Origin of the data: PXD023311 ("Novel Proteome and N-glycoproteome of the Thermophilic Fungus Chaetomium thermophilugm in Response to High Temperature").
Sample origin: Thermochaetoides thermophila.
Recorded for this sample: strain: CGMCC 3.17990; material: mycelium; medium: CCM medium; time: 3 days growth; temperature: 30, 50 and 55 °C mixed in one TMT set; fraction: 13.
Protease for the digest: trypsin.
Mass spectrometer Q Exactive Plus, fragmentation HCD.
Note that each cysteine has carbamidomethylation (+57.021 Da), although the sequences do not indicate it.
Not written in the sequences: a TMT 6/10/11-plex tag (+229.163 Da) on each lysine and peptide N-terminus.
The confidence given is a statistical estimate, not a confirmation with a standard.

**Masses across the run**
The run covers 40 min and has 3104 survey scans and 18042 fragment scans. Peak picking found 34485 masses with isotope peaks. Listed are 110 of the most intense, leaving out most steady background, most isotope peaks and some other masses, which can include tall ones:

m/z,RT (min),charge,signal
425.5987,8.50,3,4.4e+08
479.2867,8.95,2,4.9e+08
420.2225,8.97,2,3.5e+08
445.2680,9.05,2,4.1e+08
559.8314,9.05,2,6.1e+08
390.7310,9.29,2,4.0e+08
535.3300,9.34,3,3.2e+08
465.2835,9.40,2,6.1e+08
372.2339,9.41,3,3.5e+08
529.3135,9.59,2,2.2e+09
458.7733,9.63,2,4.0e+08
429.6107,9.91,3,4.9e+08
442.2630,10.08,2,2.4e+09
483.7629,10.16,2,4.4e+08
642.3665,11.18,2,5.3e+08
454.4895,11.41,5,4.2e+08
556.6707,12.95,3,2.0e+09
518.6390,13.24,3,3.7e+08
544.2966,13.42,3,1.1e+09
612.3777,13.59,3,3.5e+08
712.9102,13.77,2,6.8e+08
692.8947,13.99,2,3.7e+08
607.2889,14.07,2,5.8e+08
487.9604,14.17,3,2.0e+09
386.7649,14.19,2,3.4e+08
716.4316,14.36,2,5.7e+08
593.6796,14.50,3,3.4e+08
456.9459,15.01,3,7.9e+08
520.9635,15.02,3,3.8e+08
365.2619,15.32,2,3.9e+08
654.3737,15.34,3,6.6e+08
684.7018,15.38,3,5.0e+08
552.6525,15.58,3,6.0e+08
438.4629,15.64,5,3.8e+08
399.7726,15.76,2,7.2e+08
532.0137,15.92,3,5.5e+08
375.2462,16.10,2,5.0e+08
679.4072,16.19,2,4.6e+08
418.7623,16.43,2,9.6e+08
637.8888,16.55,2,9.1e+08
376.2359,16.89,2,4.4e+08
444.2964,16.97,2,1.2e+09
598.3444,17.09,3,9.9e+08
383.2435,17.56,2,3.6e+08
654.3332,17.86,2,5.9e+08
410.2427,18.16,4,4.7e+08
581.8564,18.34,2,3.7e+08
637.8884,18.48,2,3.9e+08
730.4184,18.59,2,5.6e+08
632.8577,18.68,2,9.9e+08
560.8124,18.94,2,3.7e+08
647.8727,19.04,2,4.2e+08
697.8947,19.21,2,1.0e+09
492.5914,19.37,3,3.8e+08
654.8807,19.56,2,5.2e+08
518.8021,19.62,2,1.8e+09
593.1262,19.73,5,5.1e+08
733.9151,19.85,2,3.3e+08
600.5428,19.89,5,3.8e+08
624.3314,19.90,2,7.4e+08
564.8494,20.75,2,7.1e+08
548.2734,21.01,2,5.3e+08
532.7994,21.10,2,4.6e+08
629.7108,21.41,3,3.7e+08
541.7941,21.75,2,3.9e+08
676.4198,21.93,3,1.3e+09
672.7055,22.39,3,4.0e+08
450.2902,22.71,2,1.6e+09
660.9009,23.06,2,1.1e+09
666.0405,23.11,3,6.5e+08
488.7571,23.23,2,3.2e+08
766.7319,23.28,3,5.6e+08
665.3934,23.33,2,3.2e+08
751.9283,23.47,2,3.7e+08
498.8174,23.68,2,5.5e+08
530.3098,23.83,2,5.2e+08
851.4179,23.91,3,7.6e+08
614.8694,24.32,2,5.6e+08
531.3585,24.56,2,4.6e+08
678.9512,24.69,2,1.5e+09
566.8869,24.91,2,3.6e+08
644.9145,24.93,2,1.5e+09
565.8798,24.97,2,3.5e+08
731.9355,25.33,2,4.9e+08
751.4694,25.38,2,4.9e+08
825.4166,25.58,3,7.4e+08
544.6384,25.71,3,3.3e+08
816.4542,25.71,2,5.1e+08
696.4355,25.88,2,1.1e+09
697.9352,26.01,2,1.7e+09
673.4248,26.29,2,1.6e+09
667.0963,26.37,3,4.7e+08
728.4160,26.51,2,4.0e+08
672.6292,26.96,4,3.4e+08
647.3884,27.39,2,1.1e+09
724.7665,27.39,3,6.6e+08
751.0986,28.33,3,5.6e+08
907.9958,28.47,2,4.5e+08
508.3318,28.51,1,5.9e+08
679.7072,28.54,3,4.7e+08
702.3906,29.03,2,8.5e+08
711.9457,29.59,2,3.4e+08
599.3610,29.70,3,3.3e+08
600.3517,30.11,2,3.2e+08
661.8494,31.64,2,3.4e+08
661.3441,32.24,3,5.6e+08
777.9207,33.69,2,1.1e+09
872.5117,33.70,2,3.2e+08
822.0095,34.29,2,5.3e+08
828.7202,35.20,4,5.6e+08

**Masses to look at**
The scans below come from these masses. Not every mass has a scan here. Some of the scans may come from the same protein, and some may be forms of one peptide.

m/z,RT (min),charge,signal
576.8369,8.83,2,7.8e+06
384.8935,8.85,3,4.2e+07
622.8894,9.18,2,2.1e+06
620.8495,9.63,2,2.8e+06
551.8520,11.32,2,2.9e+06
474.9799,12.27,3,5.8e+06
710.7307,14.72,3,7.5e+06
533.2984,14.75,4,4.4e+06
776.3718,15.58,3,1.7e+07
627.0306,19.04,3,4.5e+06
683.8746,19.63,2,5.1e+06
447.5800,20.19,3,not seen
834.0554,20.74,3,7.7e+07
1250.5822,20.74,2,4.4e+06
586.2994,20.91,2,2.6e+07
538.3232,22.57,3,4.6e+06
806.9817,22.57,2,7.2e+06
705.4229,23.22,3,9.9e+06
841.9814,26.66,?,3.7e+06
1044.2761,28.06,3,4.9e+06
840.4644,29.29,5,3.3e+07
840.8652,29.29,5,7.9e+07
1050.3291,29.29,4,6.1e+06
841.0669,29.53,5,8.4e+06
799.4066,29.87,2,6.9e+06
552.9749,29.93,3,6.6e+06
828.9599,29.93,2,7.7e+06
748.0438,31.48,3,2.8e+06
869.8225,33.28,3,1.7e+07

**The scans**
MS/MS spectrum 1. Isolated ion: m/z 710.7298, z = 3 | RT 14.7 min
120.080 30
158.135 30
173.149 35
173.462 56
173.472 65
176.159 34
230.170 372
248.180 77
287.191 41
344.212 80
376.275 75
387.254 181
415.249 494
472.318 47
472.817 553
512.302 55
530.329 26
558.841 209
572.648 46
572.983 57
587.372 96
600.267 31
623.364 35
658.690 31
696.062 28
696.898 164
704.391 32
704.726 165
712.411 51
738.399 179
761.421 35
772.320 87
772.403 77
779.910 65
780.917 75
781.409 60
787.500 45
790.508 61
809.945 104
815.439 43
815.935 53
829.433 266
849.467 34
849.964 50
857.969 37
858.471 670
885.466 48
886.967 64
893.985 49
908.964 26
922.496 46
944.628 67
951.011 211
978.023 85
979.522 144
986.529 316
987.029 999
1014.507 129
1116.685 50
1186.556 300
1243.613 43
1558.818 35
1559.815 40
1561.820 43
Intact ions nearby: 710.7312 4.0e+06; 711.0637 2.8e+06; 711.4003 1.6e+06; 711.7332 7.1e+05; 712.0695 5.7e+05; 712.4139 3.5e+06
Best hit: GGAPPEFEGDKNPK
Estimated probability: 0.99
Ions assigned:
376.275	y1
587.372	y3
944.628	y4
472.817	y4(2+)
530.329	y5(2+)
1116.685	y6
558.841	y6(2+)
623.364	y7(2+)
696.898	y8(2+)
761.421	y9(2+)
809.945	y10(2+)
858.471	y11(2+)
572.648	y11(3+)
893.985	y12(2+)
922.496	y13(2+)
287.191	b1
344.212	b2
415.249	b3
512.302	b4
738.399	b6
885.466	b7
1014.507	b8
1186.556	b10
772.403	b11(2+)
829.433	b12(2+)
849.467	y11-H2O(2+)
849.964	y11-NH3(2+)
387.254	a3
704.726	precursor-H2O(3+)
600.267	PPEFE internal
120.080	imm F
230.170	cleaved tag
572.983	y11(3+) iso1

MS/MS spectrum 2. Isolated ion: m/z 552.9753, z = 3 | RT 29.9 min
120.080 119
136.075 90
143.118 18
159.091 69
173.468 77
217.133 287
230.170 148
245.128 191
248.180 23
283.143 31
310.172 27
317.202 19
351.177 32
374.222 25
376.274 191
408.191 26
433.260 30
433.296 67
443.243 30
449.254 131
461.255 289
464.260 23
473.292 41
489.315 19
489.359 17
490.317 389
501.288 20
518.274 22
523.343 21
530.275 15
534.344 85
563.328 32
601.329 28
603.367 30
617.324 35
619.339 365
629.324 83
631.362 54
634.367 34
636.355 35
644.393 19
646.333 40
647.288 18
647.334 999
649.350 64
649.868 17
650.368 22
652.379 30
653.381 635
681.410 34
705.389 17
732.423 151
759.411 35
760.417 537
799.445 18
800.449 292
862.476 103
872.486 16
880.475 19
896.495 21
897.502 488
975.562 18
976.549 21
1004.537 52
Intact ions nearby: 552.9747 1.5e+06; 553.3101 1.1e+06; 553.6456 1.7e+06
Best hit: SGSWIPFYNK
Estimated probability: 0.99
Ions assigned:
376.274	y1
490.317	y2
653.381	y3
800.449	y4
897.502	y5
449.254	y5(2+)
317.202	b1
374.222	b2
461.255	b3
647.334	b4
760.417	b5
1004.537	b7
473.292	y2-NH3
636.355	y3-NH3
880.475	y5-NH3
443.243	b3-H2O
629.324	b4-H2O
433.260	a3
619.339	a4
732.423	a5
976.549	a7
217.133	PF-CO internal
245.128	PF internal
408.191	PFY internal
120.080	imm F
136.075	imm Y
159.091	imm W
230.170	cleaved tag

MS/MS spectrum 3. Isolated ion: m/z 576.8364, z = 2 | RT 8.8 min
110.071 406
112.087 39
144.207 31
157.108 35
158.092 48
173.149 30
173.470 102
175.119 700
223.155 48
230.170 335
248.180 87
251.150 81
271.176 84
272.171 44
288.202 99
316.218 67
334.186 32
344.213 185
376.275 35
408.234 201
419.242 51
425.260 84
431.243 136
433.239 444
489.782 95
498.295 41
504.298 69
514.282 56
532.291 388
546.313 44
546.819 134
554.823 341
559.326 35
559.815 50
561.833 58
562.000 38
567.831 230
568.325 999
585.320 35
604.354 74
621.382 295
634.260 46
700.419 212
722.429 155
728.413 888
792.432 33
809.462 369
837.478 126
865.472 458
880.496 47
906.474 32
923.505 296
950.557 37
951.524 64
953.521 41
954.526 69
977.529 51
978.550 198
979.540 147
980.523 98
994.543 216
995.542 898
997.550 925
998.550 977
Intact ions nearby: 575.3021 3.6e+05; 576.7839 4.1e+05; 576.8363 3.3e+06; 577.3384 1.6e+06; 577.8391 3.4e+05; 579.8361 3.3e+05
Best hit: NSTPVHLR
Estimated probability: 0.99
Ions assigned:
175.119	y1
288.202	y2
425.260	y3
621.382	y5
722.429	y6
809.462	y7
344.213	b1
431.243	b2
532.291	b3
728.413	b5
865.472	b6
433.239	b6(2+)
978.550	b7
489.782	b7(2+)
157.108	y1-H2O
158.092	y1-NH3
271.176	y2-NH3
408.234	y3-NH3
604.354	y5-NH3
792.432	y7-NH3
514.282	b3-H2O
316.218	a1
504.298	a3
700.419	a5
837.478	a6
950.557	a7
567.831	precursor-H2O(2+)
568.325	precursor-NH3(2+)
223.155	HL-CO internal
251.150	HL internal
334.186	PVH internal
110.071	imm H
112.087	imm R-NH3
230.170	cleaved tag

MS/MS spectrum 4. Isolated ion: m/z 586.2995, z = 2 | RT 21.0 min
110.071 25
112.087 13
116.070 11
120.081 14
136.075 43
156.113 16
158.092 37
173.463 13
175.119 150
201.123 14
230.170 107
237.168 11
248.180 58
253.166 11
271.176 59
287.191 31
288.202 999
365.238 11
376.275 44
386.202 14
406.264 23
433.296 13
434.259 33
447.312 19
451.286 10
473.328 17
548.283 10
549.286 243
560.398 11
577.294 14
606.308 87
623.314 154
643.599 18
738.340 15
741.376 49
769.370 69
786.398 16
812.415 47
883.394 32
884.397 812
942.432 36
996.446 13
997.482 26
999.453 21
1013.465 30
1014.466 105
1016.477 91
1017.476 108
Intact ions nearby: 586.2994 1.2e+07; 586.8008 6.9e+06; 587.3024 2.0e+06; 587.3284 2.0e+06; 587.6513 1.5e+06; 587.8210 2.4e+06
Best hit: GFDGYDLR
Estimated probability: 0.99
Ions assigned:
175.119	y1
288.202	y2
623.314	y5
738.340	y6
287.191	b1
434.259	b2
549.286	b3
606.308	b4
769.370	b5
884.397	b6
997.482	b7
158.092	y1-NH3
271.176	y2-NH3
386.202	y3-NH3
548.283	y4-H2O
406.264	a2
741.376	a5
577.294	precursor-H2O(2+)
112.087	imm R-NH3
120.081	imm F
136.075	imm Y
230.170	cleaved tag

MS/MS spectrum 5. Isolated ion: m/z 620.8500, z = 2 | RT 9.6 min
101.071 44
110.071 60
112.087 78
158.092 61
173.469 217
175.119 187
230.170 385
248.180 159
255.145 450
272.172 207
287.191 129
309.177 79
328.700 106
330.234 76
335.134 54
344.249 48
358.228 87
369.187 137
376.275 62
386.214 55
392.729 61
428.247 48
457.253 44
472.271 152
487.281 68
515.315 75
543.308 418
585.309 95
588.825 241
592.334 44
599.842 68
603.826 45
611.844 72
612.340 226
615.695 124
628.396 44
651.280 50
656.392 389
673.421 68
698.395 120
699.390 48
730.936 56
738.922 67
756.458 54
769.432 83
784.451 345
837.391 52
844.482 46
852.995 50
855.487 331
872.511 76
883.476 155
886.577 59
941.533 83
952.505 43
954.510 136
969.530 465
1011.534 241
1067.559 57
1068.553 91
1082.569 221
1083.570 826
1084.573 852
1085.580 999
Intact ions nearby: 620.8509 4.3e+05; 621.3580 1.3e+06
Best hit: GANALQANPR
Estimated probability: 0.99
Ions assigned:
175.119	y1
272.172	y2
386.214	y3
457.253	y4
585.309	y5
698.395	y6
769.432	y7
883.476	y8
954.510	y9
287.191	b1
358.228	b2
472.271	b3
543.308	b4
656.392	b5
784.451	b6
855.487	b7
969.530	b8
158.092	y1-NH3
255.145	y2-NH3
369.187	y3-NH3
952.505	b8-NH3
330.234	a2
515.315	a4
628.396	a5
756.458	a6
941.533	a8
611.844	precursor-H2O(2+)
612.340	precursor-NH3(2+)
101.071	imm Q
112.087	imm R-NH3
230.170	cleaved tag

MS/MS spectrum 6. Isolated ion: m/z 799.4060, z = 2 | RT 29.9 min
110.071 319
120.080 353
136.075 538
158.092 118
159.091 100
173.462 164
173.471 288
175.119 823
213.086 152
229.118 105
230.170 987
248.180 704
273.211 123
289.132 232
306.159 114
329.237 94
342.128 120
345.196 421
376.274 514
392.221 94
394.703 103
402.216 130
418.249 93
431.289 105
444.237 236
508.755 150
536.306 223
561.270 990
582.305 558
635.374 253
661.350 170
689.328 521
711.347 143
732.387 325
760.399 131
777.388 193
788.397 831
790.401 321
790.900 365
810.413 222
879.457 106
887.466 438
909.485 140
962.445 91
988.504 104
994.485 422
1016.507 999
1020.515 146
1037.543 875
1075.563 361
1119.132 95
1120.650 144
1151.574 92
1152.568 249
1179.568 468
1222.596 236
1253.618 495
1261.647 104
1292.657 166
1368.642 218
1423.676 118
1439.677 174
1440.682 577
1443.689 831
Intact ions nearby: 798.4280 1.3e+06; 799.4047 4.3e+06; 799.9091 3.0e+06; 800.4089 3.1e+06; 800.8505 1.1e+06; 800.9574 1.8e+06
Best hit: DTDQVVEYLMR
Estimated probability: 0.99
Ions assigned:
175.119	y1
306.159	y2
582.305	y4
711.347	y5
810.413	y6
909.485	y7
1037.543	y8
1152.568	y9
1253.618	y10
345.196	b1
561.270	b3
689.328	b4
788.397	b5
887.466	b6
1016.507	b7
1179.568	b8
1292.657	b9
158.092	y1-NH3
289.132	y2-NH3
402.216	y3-NH3
1020.515	y8-NH3
418.249	a2
760.399	a5
1151.574	a8
790.401	precursor-H2O(2+)
790.900	precursor-NH3(2+)
229.118	VE internal
136.075	imm Y
230.170	cleaved tag

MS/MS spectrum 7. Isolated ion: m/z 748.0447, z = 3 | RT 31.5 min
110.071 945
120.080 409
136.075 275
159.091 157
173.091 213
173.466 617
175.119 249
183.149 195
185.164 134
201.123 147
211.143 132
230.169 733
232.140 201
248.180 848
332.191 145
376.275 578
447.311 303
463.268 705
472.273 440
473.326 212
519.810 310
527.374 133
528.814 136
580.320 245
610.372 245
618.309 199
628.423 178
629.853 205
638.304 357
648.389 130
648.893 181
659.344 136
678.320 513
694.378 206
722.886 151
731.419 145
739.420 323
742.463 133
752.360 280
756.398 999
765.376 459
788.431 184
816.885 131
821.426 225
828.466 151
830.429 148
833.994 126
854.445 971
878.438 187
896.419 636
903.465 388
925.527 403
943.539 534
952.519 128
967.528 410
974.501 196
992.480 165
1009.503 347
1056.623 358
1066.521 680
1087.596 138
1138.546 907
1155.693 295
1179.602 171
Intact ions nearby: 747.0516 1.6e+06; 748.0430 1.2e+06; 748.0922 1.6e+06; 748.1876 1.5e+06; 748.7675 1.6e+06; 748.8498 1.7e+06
Best hit: DCLFMLEHIDEYAK
Estimated probability: 0.99
Ions assigned:
376.275	y1
447.311	y2
610.372	y3
739.420	y4
854.445	y5
967.528	y6
618.309	b3
765.376	b4
896.419	b5
1009.503	b6
1138.546	b7
638.304	b8(2+)
752.360	b10(2+)
816.885	b11(2+)
110.071	imm H
120.080	imm F
136.075	imm Y
230.169	cleaved tag

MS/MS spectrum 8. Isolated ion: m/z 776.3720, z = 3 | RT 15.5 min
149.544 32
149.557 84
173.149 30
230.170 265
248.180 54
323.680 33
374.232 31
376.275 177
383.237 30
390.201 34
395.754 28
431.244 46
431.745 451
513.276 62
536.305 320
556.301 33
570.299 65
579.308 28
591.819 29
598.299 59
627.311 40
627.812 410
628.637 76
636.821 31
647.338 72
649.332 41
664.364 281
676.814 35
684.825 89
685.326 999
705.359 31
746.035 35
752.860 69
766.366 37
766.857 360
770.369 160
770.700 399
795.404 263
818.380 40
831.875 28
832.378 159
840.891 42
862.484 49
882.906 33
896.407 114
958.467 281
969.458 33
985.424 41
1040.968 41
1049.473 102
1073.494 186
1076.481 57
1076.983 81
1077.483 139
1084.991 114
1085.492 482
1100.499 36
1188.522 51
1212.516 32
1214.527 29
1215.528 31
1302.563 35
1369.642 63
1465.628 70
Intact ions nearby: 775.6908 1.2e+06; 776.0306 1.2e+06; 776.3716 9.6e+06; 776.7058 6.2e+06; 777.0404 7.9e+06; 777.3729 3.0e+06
Best hit: CKDYNDDYMQCK
Estimated probability: 0.99
Ions assigned:
376.275	y1
536.305	y2
664.364	y3
795.404	y4
958.467	y5
1073.494	y6
1188.522	y7
1302.563	y8
1465.628	y9
969.458	y11(2+)
390.201	b1
374.232	b2(2+)
862.484	b3
431.745	b3(2+)
513.276	b4(2+)
570.299	b5(2+)
627.812	b6(2+)
1369.642	b7
685.326	b7(2+)
766.857	b8(2+)
832.378	b9(2+)
896.407	b10(2+)
647.338	y3-NH3
676.814	b7-NH3(2+)
770.369	precursor-H2O(3+)
770.700	precursor-NH3(3+)
230.170	cleaved tag

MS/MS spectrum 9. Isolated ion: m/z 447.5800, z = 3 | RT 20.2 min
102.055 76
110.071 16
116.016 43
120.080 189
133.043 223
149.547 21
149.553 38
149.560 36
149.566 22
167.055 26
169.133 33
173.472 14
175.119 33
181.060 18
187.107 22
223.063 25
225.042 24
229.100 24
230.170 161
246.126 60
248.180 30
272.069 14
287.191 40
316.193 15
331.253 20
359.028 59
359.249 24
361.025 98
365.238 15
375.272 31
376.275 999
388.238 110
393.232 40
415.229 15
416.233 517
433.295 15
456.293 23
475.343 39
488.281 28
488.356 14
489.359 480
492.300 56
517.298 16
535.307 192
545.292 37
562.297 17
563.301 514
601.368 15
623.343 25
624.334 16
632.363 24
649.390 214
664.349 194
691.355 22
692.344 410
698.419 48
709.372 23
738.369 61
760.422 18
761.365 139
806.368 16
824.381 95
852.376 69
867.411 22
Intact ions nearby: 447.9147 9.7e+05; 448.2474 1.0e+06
Best hit: GEFECLK
Estimated probability: 0.99
Ions assigned:
376.275	y1
489.359	y2
649.390	y3
287.191	b1
416.233	b2
563.301	b3
692.344	b4
852.376	b5
359.249	y1-NH3
632.363	y3-NH3
760.422	y4-H2O
545.292	b3-H2O
388.238	a2
535.307	a3
664.349	a4
824.381	a5
102.055	imm E
120.080	imm F
133.043	imm C(cam)
230.170	cleaved tag

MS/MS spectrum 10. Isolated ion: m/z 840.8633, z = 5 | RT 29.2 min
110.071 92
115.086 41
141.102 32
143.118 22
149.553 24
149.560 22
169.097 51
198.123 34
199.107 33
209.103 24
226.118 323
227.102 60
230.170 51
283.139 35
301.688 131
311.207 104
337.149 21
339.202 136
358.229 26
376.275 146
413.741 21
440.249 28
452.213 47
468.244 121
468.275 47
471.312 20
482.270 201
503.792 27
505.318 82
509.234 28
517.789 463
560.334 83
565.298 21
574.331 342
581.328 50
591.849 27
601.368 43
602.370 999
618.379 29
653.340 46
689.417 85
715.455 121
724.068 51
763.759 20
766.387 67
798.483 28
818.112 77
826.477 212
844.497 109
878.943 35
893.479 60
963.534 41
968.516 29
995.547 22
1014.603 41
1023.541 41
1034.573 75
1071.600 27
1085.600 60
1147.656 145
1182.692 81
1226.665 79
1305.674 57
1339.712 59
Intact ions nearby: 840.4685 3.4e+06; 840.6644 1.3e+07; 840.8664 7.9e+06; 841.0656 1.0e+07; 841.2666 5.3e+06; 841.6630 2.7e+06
Best hit: QIFAHHAIPPWERPFIPGQPEPQLPAGIEIPEK at M+2
Estimated probability: 0.90
Other possibilities: QIFAHHAIPPWERPFIPGQPEPQ[Deamidated]LPAGIEIPEK at M+1 (0.05)
The extra dalton could be deamidation or an isotope peak.
Ions assigned for the first candidate:
376.275	y1
505.318	y2
602.370	y3
301.688	y3(2+)
715.455	y4
844.497	y5
1014.603	y7
1182.692	y9
591.849	y9(2+)
1071.600	y18(2+)
358.229	b1
471.312	b2
618.379	b3
689.417	b4
826.477	b5
413.741	b5(2+)
963.534	b6
482.270	b6(2+)
1034.573	b7
517.789	b7(2+)
1147.656	b8
574.331	b8(2+)
1085.600	b16(2+)
724.068	b16(3+)
1226.665	b19(2+)
818.112	b19(3+)
1339.712	b21(2+)
893.479	b21(3+)
968.516	b23(3+)
798.483	a5
141.102	PA-CO internal
169.097	PA internal
198.123	QP-CO internal
199.107	PE-CO internal
209.103	AH internal
226.118	QP internal
227.102	PE internal
283.139	PGQ internal
339.202	PQL internal
452.213	QPEP internal
468.244	EPQL internal
509.234	PGQPE internal
565.298	PEPQL internal
581.328	PAGIEI internal
110.071	imm H
230.170	cleaved tag

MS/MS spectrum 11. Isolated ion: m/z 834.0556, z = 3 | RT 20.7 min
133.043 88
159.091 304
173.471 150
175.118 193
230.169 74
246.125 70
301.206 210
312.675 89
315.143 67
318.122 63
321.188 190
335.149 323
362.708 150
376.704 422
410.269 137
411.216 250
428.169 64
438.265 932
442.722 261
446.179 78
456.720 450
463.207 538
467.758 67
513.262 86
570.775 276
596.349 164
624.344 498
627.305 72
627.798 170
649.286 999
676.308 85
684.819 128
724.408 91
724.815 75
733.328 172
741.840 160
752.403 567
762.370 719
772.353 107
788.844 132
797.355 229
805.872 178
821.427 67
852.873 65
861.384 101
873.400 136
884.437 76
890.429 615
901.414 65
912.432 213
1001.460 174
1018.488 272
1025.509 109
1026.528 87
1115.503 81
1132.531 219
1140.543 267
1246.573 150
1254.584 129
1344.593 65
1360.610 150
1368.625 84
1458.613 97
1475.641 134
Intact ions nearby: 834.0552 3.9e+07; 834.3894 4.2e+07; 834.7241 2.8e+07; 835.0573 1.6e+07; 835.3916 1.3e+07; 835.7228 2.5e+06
Best hit: AHWQCLDNNNQQLWQCR
Estimated probability: 0.99
Ions assigned:
175.118	y1
335.149	y2
463.207	y3
649.286	y4
762.370	y5
890.429	y6
1018.488	y7
1132.531	y8
1246.573	y9
1360.610	y10
1475.641	y11
301.206	b1
438.265	b2
624.344	b3
312.675	b3(2+)
752.403	b4
376.704	b4(2+)
912.432	b5
456.720	b5(2+)
1025.509	b6
513.262	b6(2+)
1140.543	b7
570.775	b7(2+)
1254.584	b8
627.798	b8(2+)
1368.625	b9
684.819	b9(2+)
741.840	b10(2+)
805.872	b11(2+)
318.122	y2-NH3
446.179	y3-NH3
873.400	y6-NH3
1001.460	y7-NH3
1115.503	y8-NH3
1458.613	y11-NH3
676.308	b9-NH3(2+)
733.328	b10-NH3(2+)
797.355	b11-NH3(2+)
861.384	b12-NH3(2+)
410.269	a2
596.349	a3
724.408	a4
884.437	a5
315.143	WQ internal
133.043	imm C(cam)
159.091	imm W
230.169	cleaved tag

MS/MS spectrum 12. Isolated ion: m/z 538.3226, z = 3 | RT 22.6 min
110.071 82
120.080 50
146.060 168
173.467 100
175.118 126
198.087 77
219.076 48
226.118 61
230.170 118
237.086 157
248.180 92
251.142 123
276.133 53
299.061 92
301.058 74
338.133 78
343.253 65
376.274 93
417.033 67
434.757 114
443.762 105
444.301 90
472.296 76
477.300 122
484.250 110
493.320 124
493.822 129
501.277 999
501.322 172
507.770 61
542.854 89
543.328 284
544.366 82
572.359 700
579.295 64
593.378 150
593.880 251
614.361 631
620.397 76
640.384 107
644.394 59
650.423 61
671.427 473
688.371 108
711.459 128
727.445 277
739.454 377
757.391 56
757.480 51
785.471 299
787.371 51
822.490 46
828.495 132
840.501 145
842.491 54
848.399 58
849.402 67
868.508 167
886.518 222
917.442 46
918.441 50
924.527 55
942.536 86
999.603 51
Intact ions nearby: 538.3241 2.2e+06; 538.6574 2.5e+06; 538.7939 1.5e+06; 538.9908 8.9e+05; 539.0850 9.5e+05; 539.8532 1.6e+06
Best hit: TIGAVNTIIPQTR
Estimated probability: 0.98
Ions assigned:
175.118	y1
501.277	y4
251.142	y4(2+)
614.361	y5
727.445	y6
828.495	y7
942.536	y8
444.301	b2
501.322	b3
572.359	b4
671.427	b5
785.471	b6
886.518	b7
999.603	b8
484.250	y4-NH3
924.527	y8-H2O
868.508	b7-H2O
544.366	a4
757.480	a6
226.118	PQ internal
230.170	cleaved tag

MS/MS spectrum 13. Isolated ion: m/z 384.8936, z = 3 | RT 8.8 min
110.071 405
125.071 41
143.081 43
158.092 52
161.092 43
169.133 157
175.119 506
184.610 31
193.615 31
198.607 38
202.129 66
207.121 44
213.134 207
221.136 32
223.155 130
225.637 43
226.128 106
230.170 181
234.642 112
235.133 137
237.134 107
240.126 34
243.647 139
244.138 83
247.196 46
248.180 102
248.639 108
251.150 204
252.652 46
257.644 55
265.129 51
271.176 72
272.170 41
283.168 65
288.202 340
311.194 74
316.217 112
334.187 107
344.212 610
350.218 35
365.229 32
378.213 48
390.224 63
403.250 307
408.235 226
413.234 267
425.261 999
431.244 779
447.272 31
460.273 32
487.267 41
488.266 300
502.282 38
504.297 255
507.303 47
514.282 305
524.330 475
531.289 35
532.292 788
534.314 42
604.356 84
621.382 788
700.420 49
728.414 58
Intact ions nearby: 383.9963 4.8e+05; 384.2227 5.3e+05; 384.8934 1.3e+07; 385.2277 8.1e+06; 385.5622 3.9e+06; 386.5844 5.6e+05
The same neutral mass as scan 3, at another charge and at about the same time. The peaks in common include that scan's b1, b2, b3, b5, y1, y2, y3 and y5.
Best hit: NSTPVHLR
Estimated probability: 0.99
Ions assigned:
175.119	y1
288.202	y2
425.261	y3
213.134	y3(2+)
524.330	y4
621.382	y5
311.194	y5(2+)
344.212	b1
431.244	b2
532.292	b3
728.414	b5
158.092	y1-NH3
271.176	y2-NH3
408.235	y3-NH3
507.303	y4-NH3
604.356	y5-NH3
413.234	b2-H2O
514.282	b3-H2O
316.217	a1
403.250	a2
504.297	a3
700.420	a5
223.155	HL-CO internal
237.134	VH internal
251.150	HL internal
334.187	PVH internal
350.218	VHL internal
447.272	PVHL internal
110.071	imm H
230.170	cleaved tag

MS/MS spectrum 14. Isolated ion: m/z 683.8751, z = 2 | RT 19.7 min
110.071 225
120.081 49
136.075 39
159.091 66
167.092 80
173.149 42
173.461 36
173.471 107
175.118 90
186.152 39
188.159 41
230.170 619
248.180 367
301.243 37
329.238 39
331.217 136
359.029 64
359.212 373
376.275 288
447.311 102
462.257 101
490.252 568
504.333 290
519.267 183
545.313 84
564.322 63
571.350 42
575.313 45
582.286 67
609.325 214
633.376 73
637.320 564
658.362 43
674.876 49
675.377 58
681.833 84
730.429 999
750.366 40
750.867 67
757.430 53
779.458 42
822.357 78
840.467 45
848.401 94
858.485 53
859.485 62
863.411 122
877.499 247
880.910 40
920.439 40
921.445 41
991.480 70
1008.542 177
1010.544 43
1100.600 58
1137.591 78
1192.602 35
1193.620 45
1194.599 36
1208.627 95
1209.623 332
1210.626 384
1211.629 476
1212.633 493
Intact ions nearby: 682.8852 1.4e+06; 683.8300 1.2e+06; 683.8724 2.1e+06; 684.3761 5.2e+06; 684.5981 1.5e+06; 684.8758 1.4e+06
Best hit: EMFPEGAK
Estimated probability: 0.99
Ions assigned:
376.275	y1
447.311	y2
504.333	y3
633.376	y4
730.429	y5
877.499	y6
1008.542	y7
359.212	b1
490.252	b2
637.320	b3
863.411	b5
920.439	b6
991.480	b7
859.485	y6-H2O
331.217	a1
462.257	a2
609.325	a3
674.876	precursor-H2O(2+)
120.081	imm F
230.170	cleaved tag
675.377	precursor-H2O(2+) iso1
921.445	b6 iso1

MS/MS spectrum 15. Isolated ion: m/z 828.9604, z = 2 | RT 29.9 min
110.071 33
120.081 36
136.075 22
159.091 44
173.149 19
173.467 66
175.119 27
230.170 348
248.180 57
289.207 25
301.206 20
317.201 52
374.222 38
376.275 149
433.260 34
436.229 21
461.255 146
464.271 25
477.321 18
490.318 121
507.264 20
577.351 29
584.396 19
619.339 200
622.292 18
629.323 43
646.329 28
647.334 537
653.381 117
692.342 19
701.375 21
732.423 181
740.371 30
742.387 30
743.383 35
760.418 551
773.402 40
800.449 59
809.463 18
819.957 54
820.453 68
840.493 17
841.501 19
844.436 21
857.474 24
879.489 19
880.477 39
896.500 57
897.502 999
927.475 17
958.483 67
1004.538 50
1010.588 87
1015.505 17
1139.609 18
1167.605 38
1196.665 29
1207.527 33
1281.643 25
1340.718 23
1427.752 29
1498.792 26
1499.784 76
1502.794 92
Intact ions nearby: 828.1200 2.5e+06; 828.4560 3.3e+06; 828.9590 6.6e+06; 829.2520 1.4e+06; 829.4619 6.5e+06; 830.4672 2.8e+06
The same neutral mass as scan 2, in a different charge state and at about the same time. Shared peaks include that scan's b4, b5, b7, y1, y2, y3, y4 and y5.
Best hit: SGSWIPFYNK
Estimated probability: 0.99
Ions assigned:
376.275	y1
490.318	y2
653.381	y3
800.449	y4
897.502	y5
1010.588	y6
1196.665	y7
1340.718	y9
317.201	b1
374.222	b2
461.255	b3
647.334	b4
760.418	b5
857.474	b6
1004.538	b7
1167.605	b8
1281.643	b9
880.477	y5-NH3
629.323	b4-H2O
289.207	a1
433.260	a3
619.339	a4
732.423	a5
1139.609	a8
819.957	precursor-H2O(2+)
820.453	precursor-NH3(2+)
120.081	imm F
136.075	imm Y
159.091	imm W
230.170	cleaved tag

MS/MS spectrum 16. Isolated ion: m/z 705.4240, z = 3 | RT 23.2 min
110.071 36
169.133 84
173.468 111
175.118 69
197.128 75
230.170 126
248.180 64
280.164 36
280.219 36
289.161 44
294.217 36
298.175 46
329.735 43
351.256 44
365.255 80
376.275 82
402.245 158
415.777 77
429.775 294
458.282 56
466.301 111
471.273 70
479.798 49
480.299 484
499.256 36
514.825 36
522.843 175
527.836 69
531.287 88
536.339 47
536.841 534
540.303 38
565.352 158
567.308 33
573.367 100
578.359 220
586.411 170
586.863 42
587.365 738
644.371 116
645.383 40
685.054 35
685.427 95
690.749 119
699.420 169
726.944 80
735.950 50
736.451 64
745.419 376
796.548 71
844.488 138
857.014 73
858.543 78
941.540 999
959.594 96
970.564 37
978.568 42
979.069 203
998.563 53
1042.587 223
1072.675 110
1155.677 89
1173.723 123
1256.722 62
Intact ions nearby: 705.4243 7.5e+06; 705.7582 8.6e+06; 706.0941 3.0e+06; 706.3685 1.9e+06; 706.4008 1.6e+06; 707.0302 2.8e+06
Best hit: KAAETLTPVTLELGGR
Estimated probability: 0.99
Ions assigned:
175.118	y1
289.161	y3
402.245	y4
531.287	y5
644.371	y6
745.419	y7
844.488	y8
941.540	y9
471.273	y9(2+)
1042.587	y10
1155.677	y11
1256.722	y12
294.217	b1(2+)
329.735	b2(2+)
365.255	b3(2+)
858.543	b4
429.775	b4(2+)
959.594	b5
480.299	b5(2+)
1072.675	b6
536.841	b6(2+)
1173.723	b7
587.365	b7(2+)
685.427	b9(2+)
735.950	b10(2+)
857.014	b12(2+)
527.836	b6-H2O(2+)
578.359	b7-H2O(2+)
726.944	b10-H2O(2+)
699.420	precursor-H2O(3+)
169.133	PV-CO internal
197.128	PV internal
280.164	TPV-H2O internal
298.175	TPV internal
540.303	PVTLE internal
230.170	cleaved tag
736.451	b10(2+) iso1

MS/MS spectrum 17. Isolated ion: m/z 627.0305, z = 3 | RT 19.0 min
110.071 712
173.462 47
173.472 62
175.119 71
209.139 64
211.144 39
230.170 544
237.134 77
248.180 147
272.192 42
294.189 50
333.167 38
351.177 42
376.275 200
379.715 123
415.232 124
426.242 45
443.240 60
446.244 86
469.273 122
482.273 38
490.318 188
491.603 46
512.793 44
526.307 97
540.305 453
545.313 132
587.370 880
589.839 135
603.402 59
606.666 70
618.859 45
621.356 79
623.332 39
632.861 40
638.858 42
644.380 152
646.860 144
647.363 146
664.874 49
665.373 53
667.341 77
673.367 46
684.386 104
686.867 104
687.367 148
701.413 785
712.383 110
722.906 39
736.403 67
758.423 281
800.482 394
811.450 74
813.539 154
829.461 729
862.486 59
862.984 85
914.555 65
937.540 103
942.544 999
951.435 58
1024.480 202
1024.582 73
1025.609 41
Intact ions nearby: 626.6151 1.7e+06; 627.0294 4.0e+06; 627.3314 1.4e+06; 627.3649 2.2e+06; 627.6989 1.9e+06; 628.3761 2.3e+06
Best hit: TDVVNALHVNPNK
Estimated probability: 0.99
Ions assigned:
376.275	y1
490.318	y2
587.370	y3
294.189	y3(2+)
701.413	y4
800.482	y5
937.540	y6
469.273	y6(2+)
446.244	b2
545.313	b3
644.380	b4
758.423	b5
829.461	b6
942.544	b7
540.305	b8(2+)
589.839	b9(2+)
646.860	b10(2+)
684.386	y4-NH3
811.450	b6-H2O
686.867	b11-NH3(2+)
914.555	a7
621.356	precursor-NH3(3+)
209.139	HV-CO internal
237.134	HV internal
351.177	HVN internal
110.071	imm H
230.170	cleaved tag
647.363	b10(2+) iso1
687.367	b11-NH3(2+) iso1

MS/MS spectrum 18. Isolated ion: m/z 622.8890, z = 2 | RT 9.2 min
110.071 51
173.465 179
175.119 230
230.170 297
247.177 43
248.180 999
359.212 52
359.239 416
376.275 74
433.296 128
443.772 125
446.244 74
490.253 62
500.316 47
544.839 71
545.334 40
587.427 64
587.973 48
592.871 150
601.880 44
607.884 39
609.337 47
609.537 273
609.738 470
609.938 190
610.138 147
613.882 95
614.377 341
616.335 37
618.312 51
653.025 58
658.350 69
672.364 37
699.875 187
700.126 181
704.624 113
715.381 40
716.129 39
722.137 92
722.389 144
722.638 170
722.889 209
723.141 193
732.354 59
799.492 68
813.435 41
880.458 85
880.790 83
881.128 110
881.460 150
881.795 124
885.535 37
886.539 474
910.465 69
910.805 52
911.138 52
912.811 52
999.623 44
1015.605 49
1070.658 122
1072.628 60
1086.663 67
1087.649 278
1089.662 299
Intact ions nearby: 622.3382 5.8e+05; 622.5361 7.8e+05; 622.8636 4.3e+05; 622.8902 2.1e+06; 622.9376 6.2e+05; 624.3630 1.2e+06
Best hit: KSPDLAR
Estimated probability: 0.65
Other possibilities: other (0.35)
Ions assigned:
175.119	y1
359.239	y3
658.350	y6
587.427	b1
886.539	b4
443.772	b4(2+)
999.623	b5
500.316	b5(2+)
1070.658	b6
613.882	precursor-H2O(2+)
614.377	precursor-NH3(2+)
230.170	cleaved tag

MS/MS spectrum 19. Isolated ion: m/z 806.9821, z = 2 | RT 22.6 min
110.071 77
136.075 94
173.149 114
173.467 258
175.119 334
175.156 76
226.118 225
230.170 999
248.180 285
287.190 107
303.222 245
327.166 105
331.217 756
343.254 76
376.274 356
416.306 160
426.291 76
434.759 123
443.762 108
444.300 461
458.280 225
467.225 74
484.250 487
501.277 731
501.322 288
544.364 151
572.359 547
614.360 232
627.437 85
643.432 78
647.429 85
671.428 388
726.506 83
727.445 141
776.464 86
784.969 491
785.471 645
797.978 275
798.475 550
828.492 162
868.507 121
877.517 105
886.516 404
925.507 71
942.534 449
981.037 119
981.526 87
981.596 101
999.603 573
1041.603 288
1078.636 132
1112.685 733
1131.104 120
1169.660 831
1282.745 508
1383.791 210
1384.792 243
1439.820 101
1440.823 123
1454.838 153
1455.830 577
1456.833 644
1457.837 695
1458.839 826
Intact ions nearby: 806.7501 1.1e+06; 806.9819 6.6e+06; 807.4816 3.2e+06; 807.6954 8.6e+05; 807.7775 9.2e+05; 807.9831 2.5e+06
The same neutral mass as scan 12, at another charge and at about the same time. The peaks in common include scan 12's b7, b8, y1, y4, y5, y6, y7 and y8.
Best hit: TIGAVNTIIPQTR
Estimated probability: 0.99
Ions assigned:
175.119	y1
501.277	y4
614.360	y5
727.445	y6
828.492	y7
942.534	y8
1041.603	y9
1169.660	y11
1282.745	y12
331.217	b1
444.300	b2
501.322	b3
572.359	b4
671.428	b5
785.471	b6
886.516	b7
999.603	b8
1112.685	b9
484.250	y4-NH3
925.507	y8-NH3
426.291	b2-H2O
868.507	b7-H2O
981.596	b8-H2O
303.222	a1
416.306	a2
544.364	a4
643.432	a5
797.978	precursor-H2O(2+)
798.475	precursor-NH3(2+)
226.118	PQ internal
327.166	PQT internal
230.170	cleaved tag

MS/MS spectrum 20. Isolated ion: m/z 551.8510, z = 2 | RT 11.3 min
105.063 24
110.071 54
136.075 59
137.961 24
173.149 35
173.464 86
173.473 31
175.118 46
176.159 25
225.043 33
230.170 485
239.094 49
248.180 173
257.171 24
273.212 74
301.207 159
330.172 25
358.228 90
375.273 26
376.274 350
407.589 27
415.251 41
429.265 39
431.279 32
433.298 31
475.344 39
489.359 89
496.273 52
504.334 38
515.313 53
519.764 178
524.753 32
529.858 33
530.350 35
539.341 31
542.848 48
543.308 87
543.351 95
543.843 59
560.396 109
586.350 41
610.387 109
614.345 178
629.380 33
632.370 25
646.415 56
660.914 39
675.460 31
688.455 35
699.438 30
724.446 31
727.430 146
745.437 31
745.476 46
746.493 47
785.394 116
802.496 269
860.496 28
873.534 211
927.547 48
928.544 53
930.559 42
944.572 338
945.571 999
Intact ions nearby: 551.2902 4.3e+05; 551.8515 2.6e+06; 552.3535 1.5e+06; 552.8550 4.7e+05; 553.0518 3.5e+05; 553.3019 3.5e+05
Best hit: ANGVGVK
Estimated probability: 0.30
Other possibilities: other (0.70)
Ions assigned:
376.274	y1
475.344	y2
688.455	y5
802.496	y6
301.207	b1
415.251	b2
727.430	b6
273.212	a1
699.438	a6
542.848	precursor-H2O(2+)
230.170	cleaved tag

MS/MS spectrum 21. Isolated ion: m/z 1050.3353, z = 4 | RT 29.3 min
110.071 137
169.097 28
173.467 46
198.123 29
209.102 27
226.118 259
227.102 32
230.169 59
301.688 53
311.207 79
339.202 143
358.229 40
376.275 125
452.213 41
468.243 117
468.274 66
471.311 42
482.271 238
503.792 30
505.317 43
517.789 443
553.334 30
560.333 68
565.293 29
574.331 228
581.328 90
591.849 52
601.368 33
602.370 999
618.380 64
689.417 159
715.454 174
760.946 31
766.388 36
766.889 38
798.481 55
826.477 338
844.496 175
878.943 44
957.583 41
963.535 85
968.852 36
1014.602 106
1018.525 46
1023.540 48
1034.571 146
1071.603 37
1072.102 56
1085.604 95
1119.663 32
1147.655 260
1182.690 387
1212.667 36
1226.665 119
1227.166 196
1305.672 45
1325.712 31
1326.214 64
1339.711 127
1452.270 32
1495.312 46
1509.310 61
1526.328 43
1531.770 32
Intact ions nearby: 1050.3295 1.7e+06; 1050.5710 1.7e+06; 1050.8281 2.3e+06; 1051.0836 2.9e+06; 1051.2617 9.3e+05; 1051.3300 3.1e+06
Best hit: QIFAHHAIPPWERPFIPGQPEPQLPAGIEIPEK
Estimated probability: 0.90
Ions assigned:
376.275	y1
505.317	y2
602.370	y3
301.688	y3(2+)
715.454	y4
844.496	y5
957.583	y6
1014.602	y7
1182.690	y9
591.849	y9(2+)
760.946	y12(2+)
1071.603	y18(2+)
1526.328	y25(2+)
358.229	b1
471.311	b2
618.380	b3
689.417	b4
826.477	b5
963.535	b6
482.271	b6(2+)
1034.571	b7
517.789	b7(2+)
1147.655	b8
574.331	b8(2+)
1085.604	b16(2+)
1226.665	b19(2+)
1339.711	b21(2+)
1452.270	b23(2+)
798.481	a5
1119.663	a8
169.097	PA internal
198.123	QP-CO internal
209.102	AH internal
226.118	QP internal
227.102	PE internal
339.202	PQL internal
452.213	QPEP internal
468.243	EPQL internal
565.293	PEPQL internal
581.328	PAGIEI internal
110.071	imm H
230.169	cleaved tag
1072.102	y18(2+) iso1
1227.166	b19(2+) iso1

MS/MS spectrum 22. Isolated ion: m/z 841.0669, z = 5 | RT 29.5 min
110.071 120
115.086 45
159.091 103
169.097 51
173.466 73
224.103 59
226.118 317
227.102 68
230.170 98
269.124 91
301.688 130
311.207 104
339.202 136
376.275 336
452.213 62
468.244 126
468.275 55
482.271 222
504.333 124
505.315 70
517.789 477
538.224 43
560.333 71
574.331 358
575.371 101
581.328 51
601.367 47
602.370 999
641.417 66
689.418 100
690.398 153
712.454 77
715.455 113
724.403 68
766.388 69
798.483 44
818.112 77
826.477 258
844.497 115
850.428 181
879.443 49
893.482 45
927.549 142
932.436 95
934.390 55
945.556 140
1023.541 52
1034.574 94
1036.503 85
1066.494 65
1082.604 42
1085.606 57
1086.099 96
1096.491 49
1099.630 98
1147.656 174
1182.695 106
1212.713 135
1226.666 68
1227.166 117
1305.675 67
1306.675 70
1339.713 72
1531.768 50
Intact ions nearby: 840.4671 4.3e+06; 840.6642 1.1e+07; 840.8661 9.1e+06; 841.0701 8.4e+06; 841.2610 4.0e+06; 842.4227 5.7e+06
Best hit: QIFAHHAIPPWERPFIPGQPEPQLPAGIEIPEK at M+3
Estimated probability: 0.90
Ions assigned:
376.275	y1
505.315	y2
602.370	y3
301.688	y3(2+)
715.455	y4
844.497	y5
1182.695	y9
689.418	b4
826.477	b5
482.271	b6(2+)
1034.574	b7
517.789	b7(2+)
1147.656	b8
574.331	b8(2+)
1085.606	b16(2+)
1226.666	b19(2+)
818.112	b19(3+)
1339.713	b21(2+)
893.482	b21(3+)
798.483	a5
169.097	PA internal
226.118	QP internal
227.102	PE internal
339.202	PQL internal
452.213	QPEP internal
468.244	EPQL internal
581.328	PAGIEI internal
110.071	imm H
159.091	imm W
230.170	cleaved tag
1086.099	b16(2+) iso1
1227.166	b19(2+) iso1

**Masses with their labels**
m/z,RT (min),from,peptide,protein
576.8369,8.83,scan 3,NSTPVHLR,NADH-ubiquinone oxidoreductase (G0S0R3)
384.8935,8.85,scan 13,NSTPVHLR,NADH-ubiquinone oxidoreductase (G0S0R3)
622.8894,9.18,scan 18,KSPDLAR (uncertain),"Aldehyde dehydrogenase (G0S999), if the peptide is right"
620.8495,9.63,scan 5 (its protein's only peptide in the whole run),GANALQANPR,Tetratricopeptide repeat protein 1 (G0S4P3) (rests on one peptide)
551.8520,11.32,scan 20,ANGVGVK (only a guess),"Pentafunctional AROM polypeptide (G0S061), if the peptide is right"
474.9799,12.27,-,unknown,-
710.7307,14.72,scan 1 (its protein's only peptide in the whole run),GGAPPEFEGDKNPK,"Succinate dehydrogenase assembly factor 4, mitochondrial (G0RYW8) (rests on one peptide)"
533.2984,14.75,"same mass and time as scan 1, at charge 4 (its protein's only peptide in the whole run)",GGAPPEFEGDKNPK,"Succinate dehydrogenase assembly factor 4, mitochondrial (G0RYW8) (rests on one peptide)"
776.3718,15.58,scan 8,CKDYNDDYMQCK,NADH-ubiquinone oxidoreductase (G0S0R3)
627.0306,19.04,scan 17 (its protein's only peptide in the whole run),TDVVNALHVNPNK,Carboxypeptidase (G0SEC5) (rests on one peptide)
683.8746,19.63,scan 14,EMFPEGAK,Aldehyde dehydrogenase (G0S999)
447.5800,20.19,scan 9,GEFECLK,NADH-ubiquinone oxidoreductase (G0S0R3)
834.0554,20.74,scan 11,AHWQCLDNNNQQLWQCR,NADH-ubiquinone oxidoreductase (G0S0R3)
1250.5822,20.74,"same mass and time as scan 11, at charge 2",AHWQCLDNNNQQLWQCR,NADH-ubiquinone oxidoreductase (G0S0R3)
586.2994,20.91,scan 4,GFDGYDLR,Pentafunctional AROM polypeptide (G0S061)
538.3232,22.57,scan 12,TIGAVNTIIPQTR,Pentafunctional AROM polypeptide (G0S061)
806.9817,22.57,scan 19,TIGAVNTIIPQTR,Pentafunctional AROM polypeptide (G0S061)
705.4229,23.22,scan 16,KAAETLTPVTLELGGR,Aldehyde dehydrogenase (G0S999)
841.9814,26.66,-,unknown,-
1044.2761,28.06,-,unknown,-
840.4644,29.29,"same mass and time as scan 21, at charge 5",QIFAHHAIPPWERPFIPGQPEPQLPAGIEIPEK,NADH-ubiquinone oxidoreductase (G0S0R3)
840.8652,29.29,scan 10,QIFAHHAIPPWERPFIPGQPEPQLPAGIEIPEK at M+2,NADH-ubiquinone oxidoreductase (G0S0R3)
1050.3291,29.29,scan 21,QIFAHHAIPPWERPFIPGQPEPQLPAGIEIPEK,NADH-ubiquinone oxidoreductase (G0S0R3)
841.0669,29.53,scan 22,QIFAHHAIPPWERPFIPGQPEPQLPAGIEIPEK at M+3,NADH-ubiquinone oxidoreductase (G0S0R3)
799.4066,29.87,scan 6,DTDQVVEYLMR,Pentafunctional AROM polypeptide (G0S061)
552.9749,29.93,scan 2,SGSWIPFYNK,Pentafunctional AROM polypeptide (G0S061)
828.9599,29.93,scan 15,SGSWIPFYNK,Pentafunctional AROM polypeptide (G0S061)
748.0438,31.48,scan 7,DCLFMLEHIDEYAK,Aldehyde dehydrogenase (G0S999)
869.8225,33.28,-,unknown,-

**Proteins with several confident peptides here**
- Scans 2, 4, 6, 12, 15 and 19: 4 peptides of Pentafunctional AROM polypeptide (CTHT_0008860, G0S061, Chaetomium thermophilum). These scans cover residues 977-987, 1189-1198, 1369-1381 and 1462-1469 of its 1581 residues. Scan 20 may belong here too.
- Scans 3, 8, 9, 10, 11, 13, 21 and 22: 5 peptides of NADH-ubiquinone oxidoreductase (CTHT_0010950, G0S0R3, Chaetomium thermophilum). These scans cover residues 47-58, 65-71, 97-113, 139-146 and 149-181 of its 186 residues.
- Scans 7, 14 and 16: 3 peptides of Aldehyde dehydrogenase (CTHT_0045070, G0S999, Chaetomium thermophilum). These scans cover residues 80-93, 212-227 and 283-290 of its 508 residues. Scan 18 may belong here too.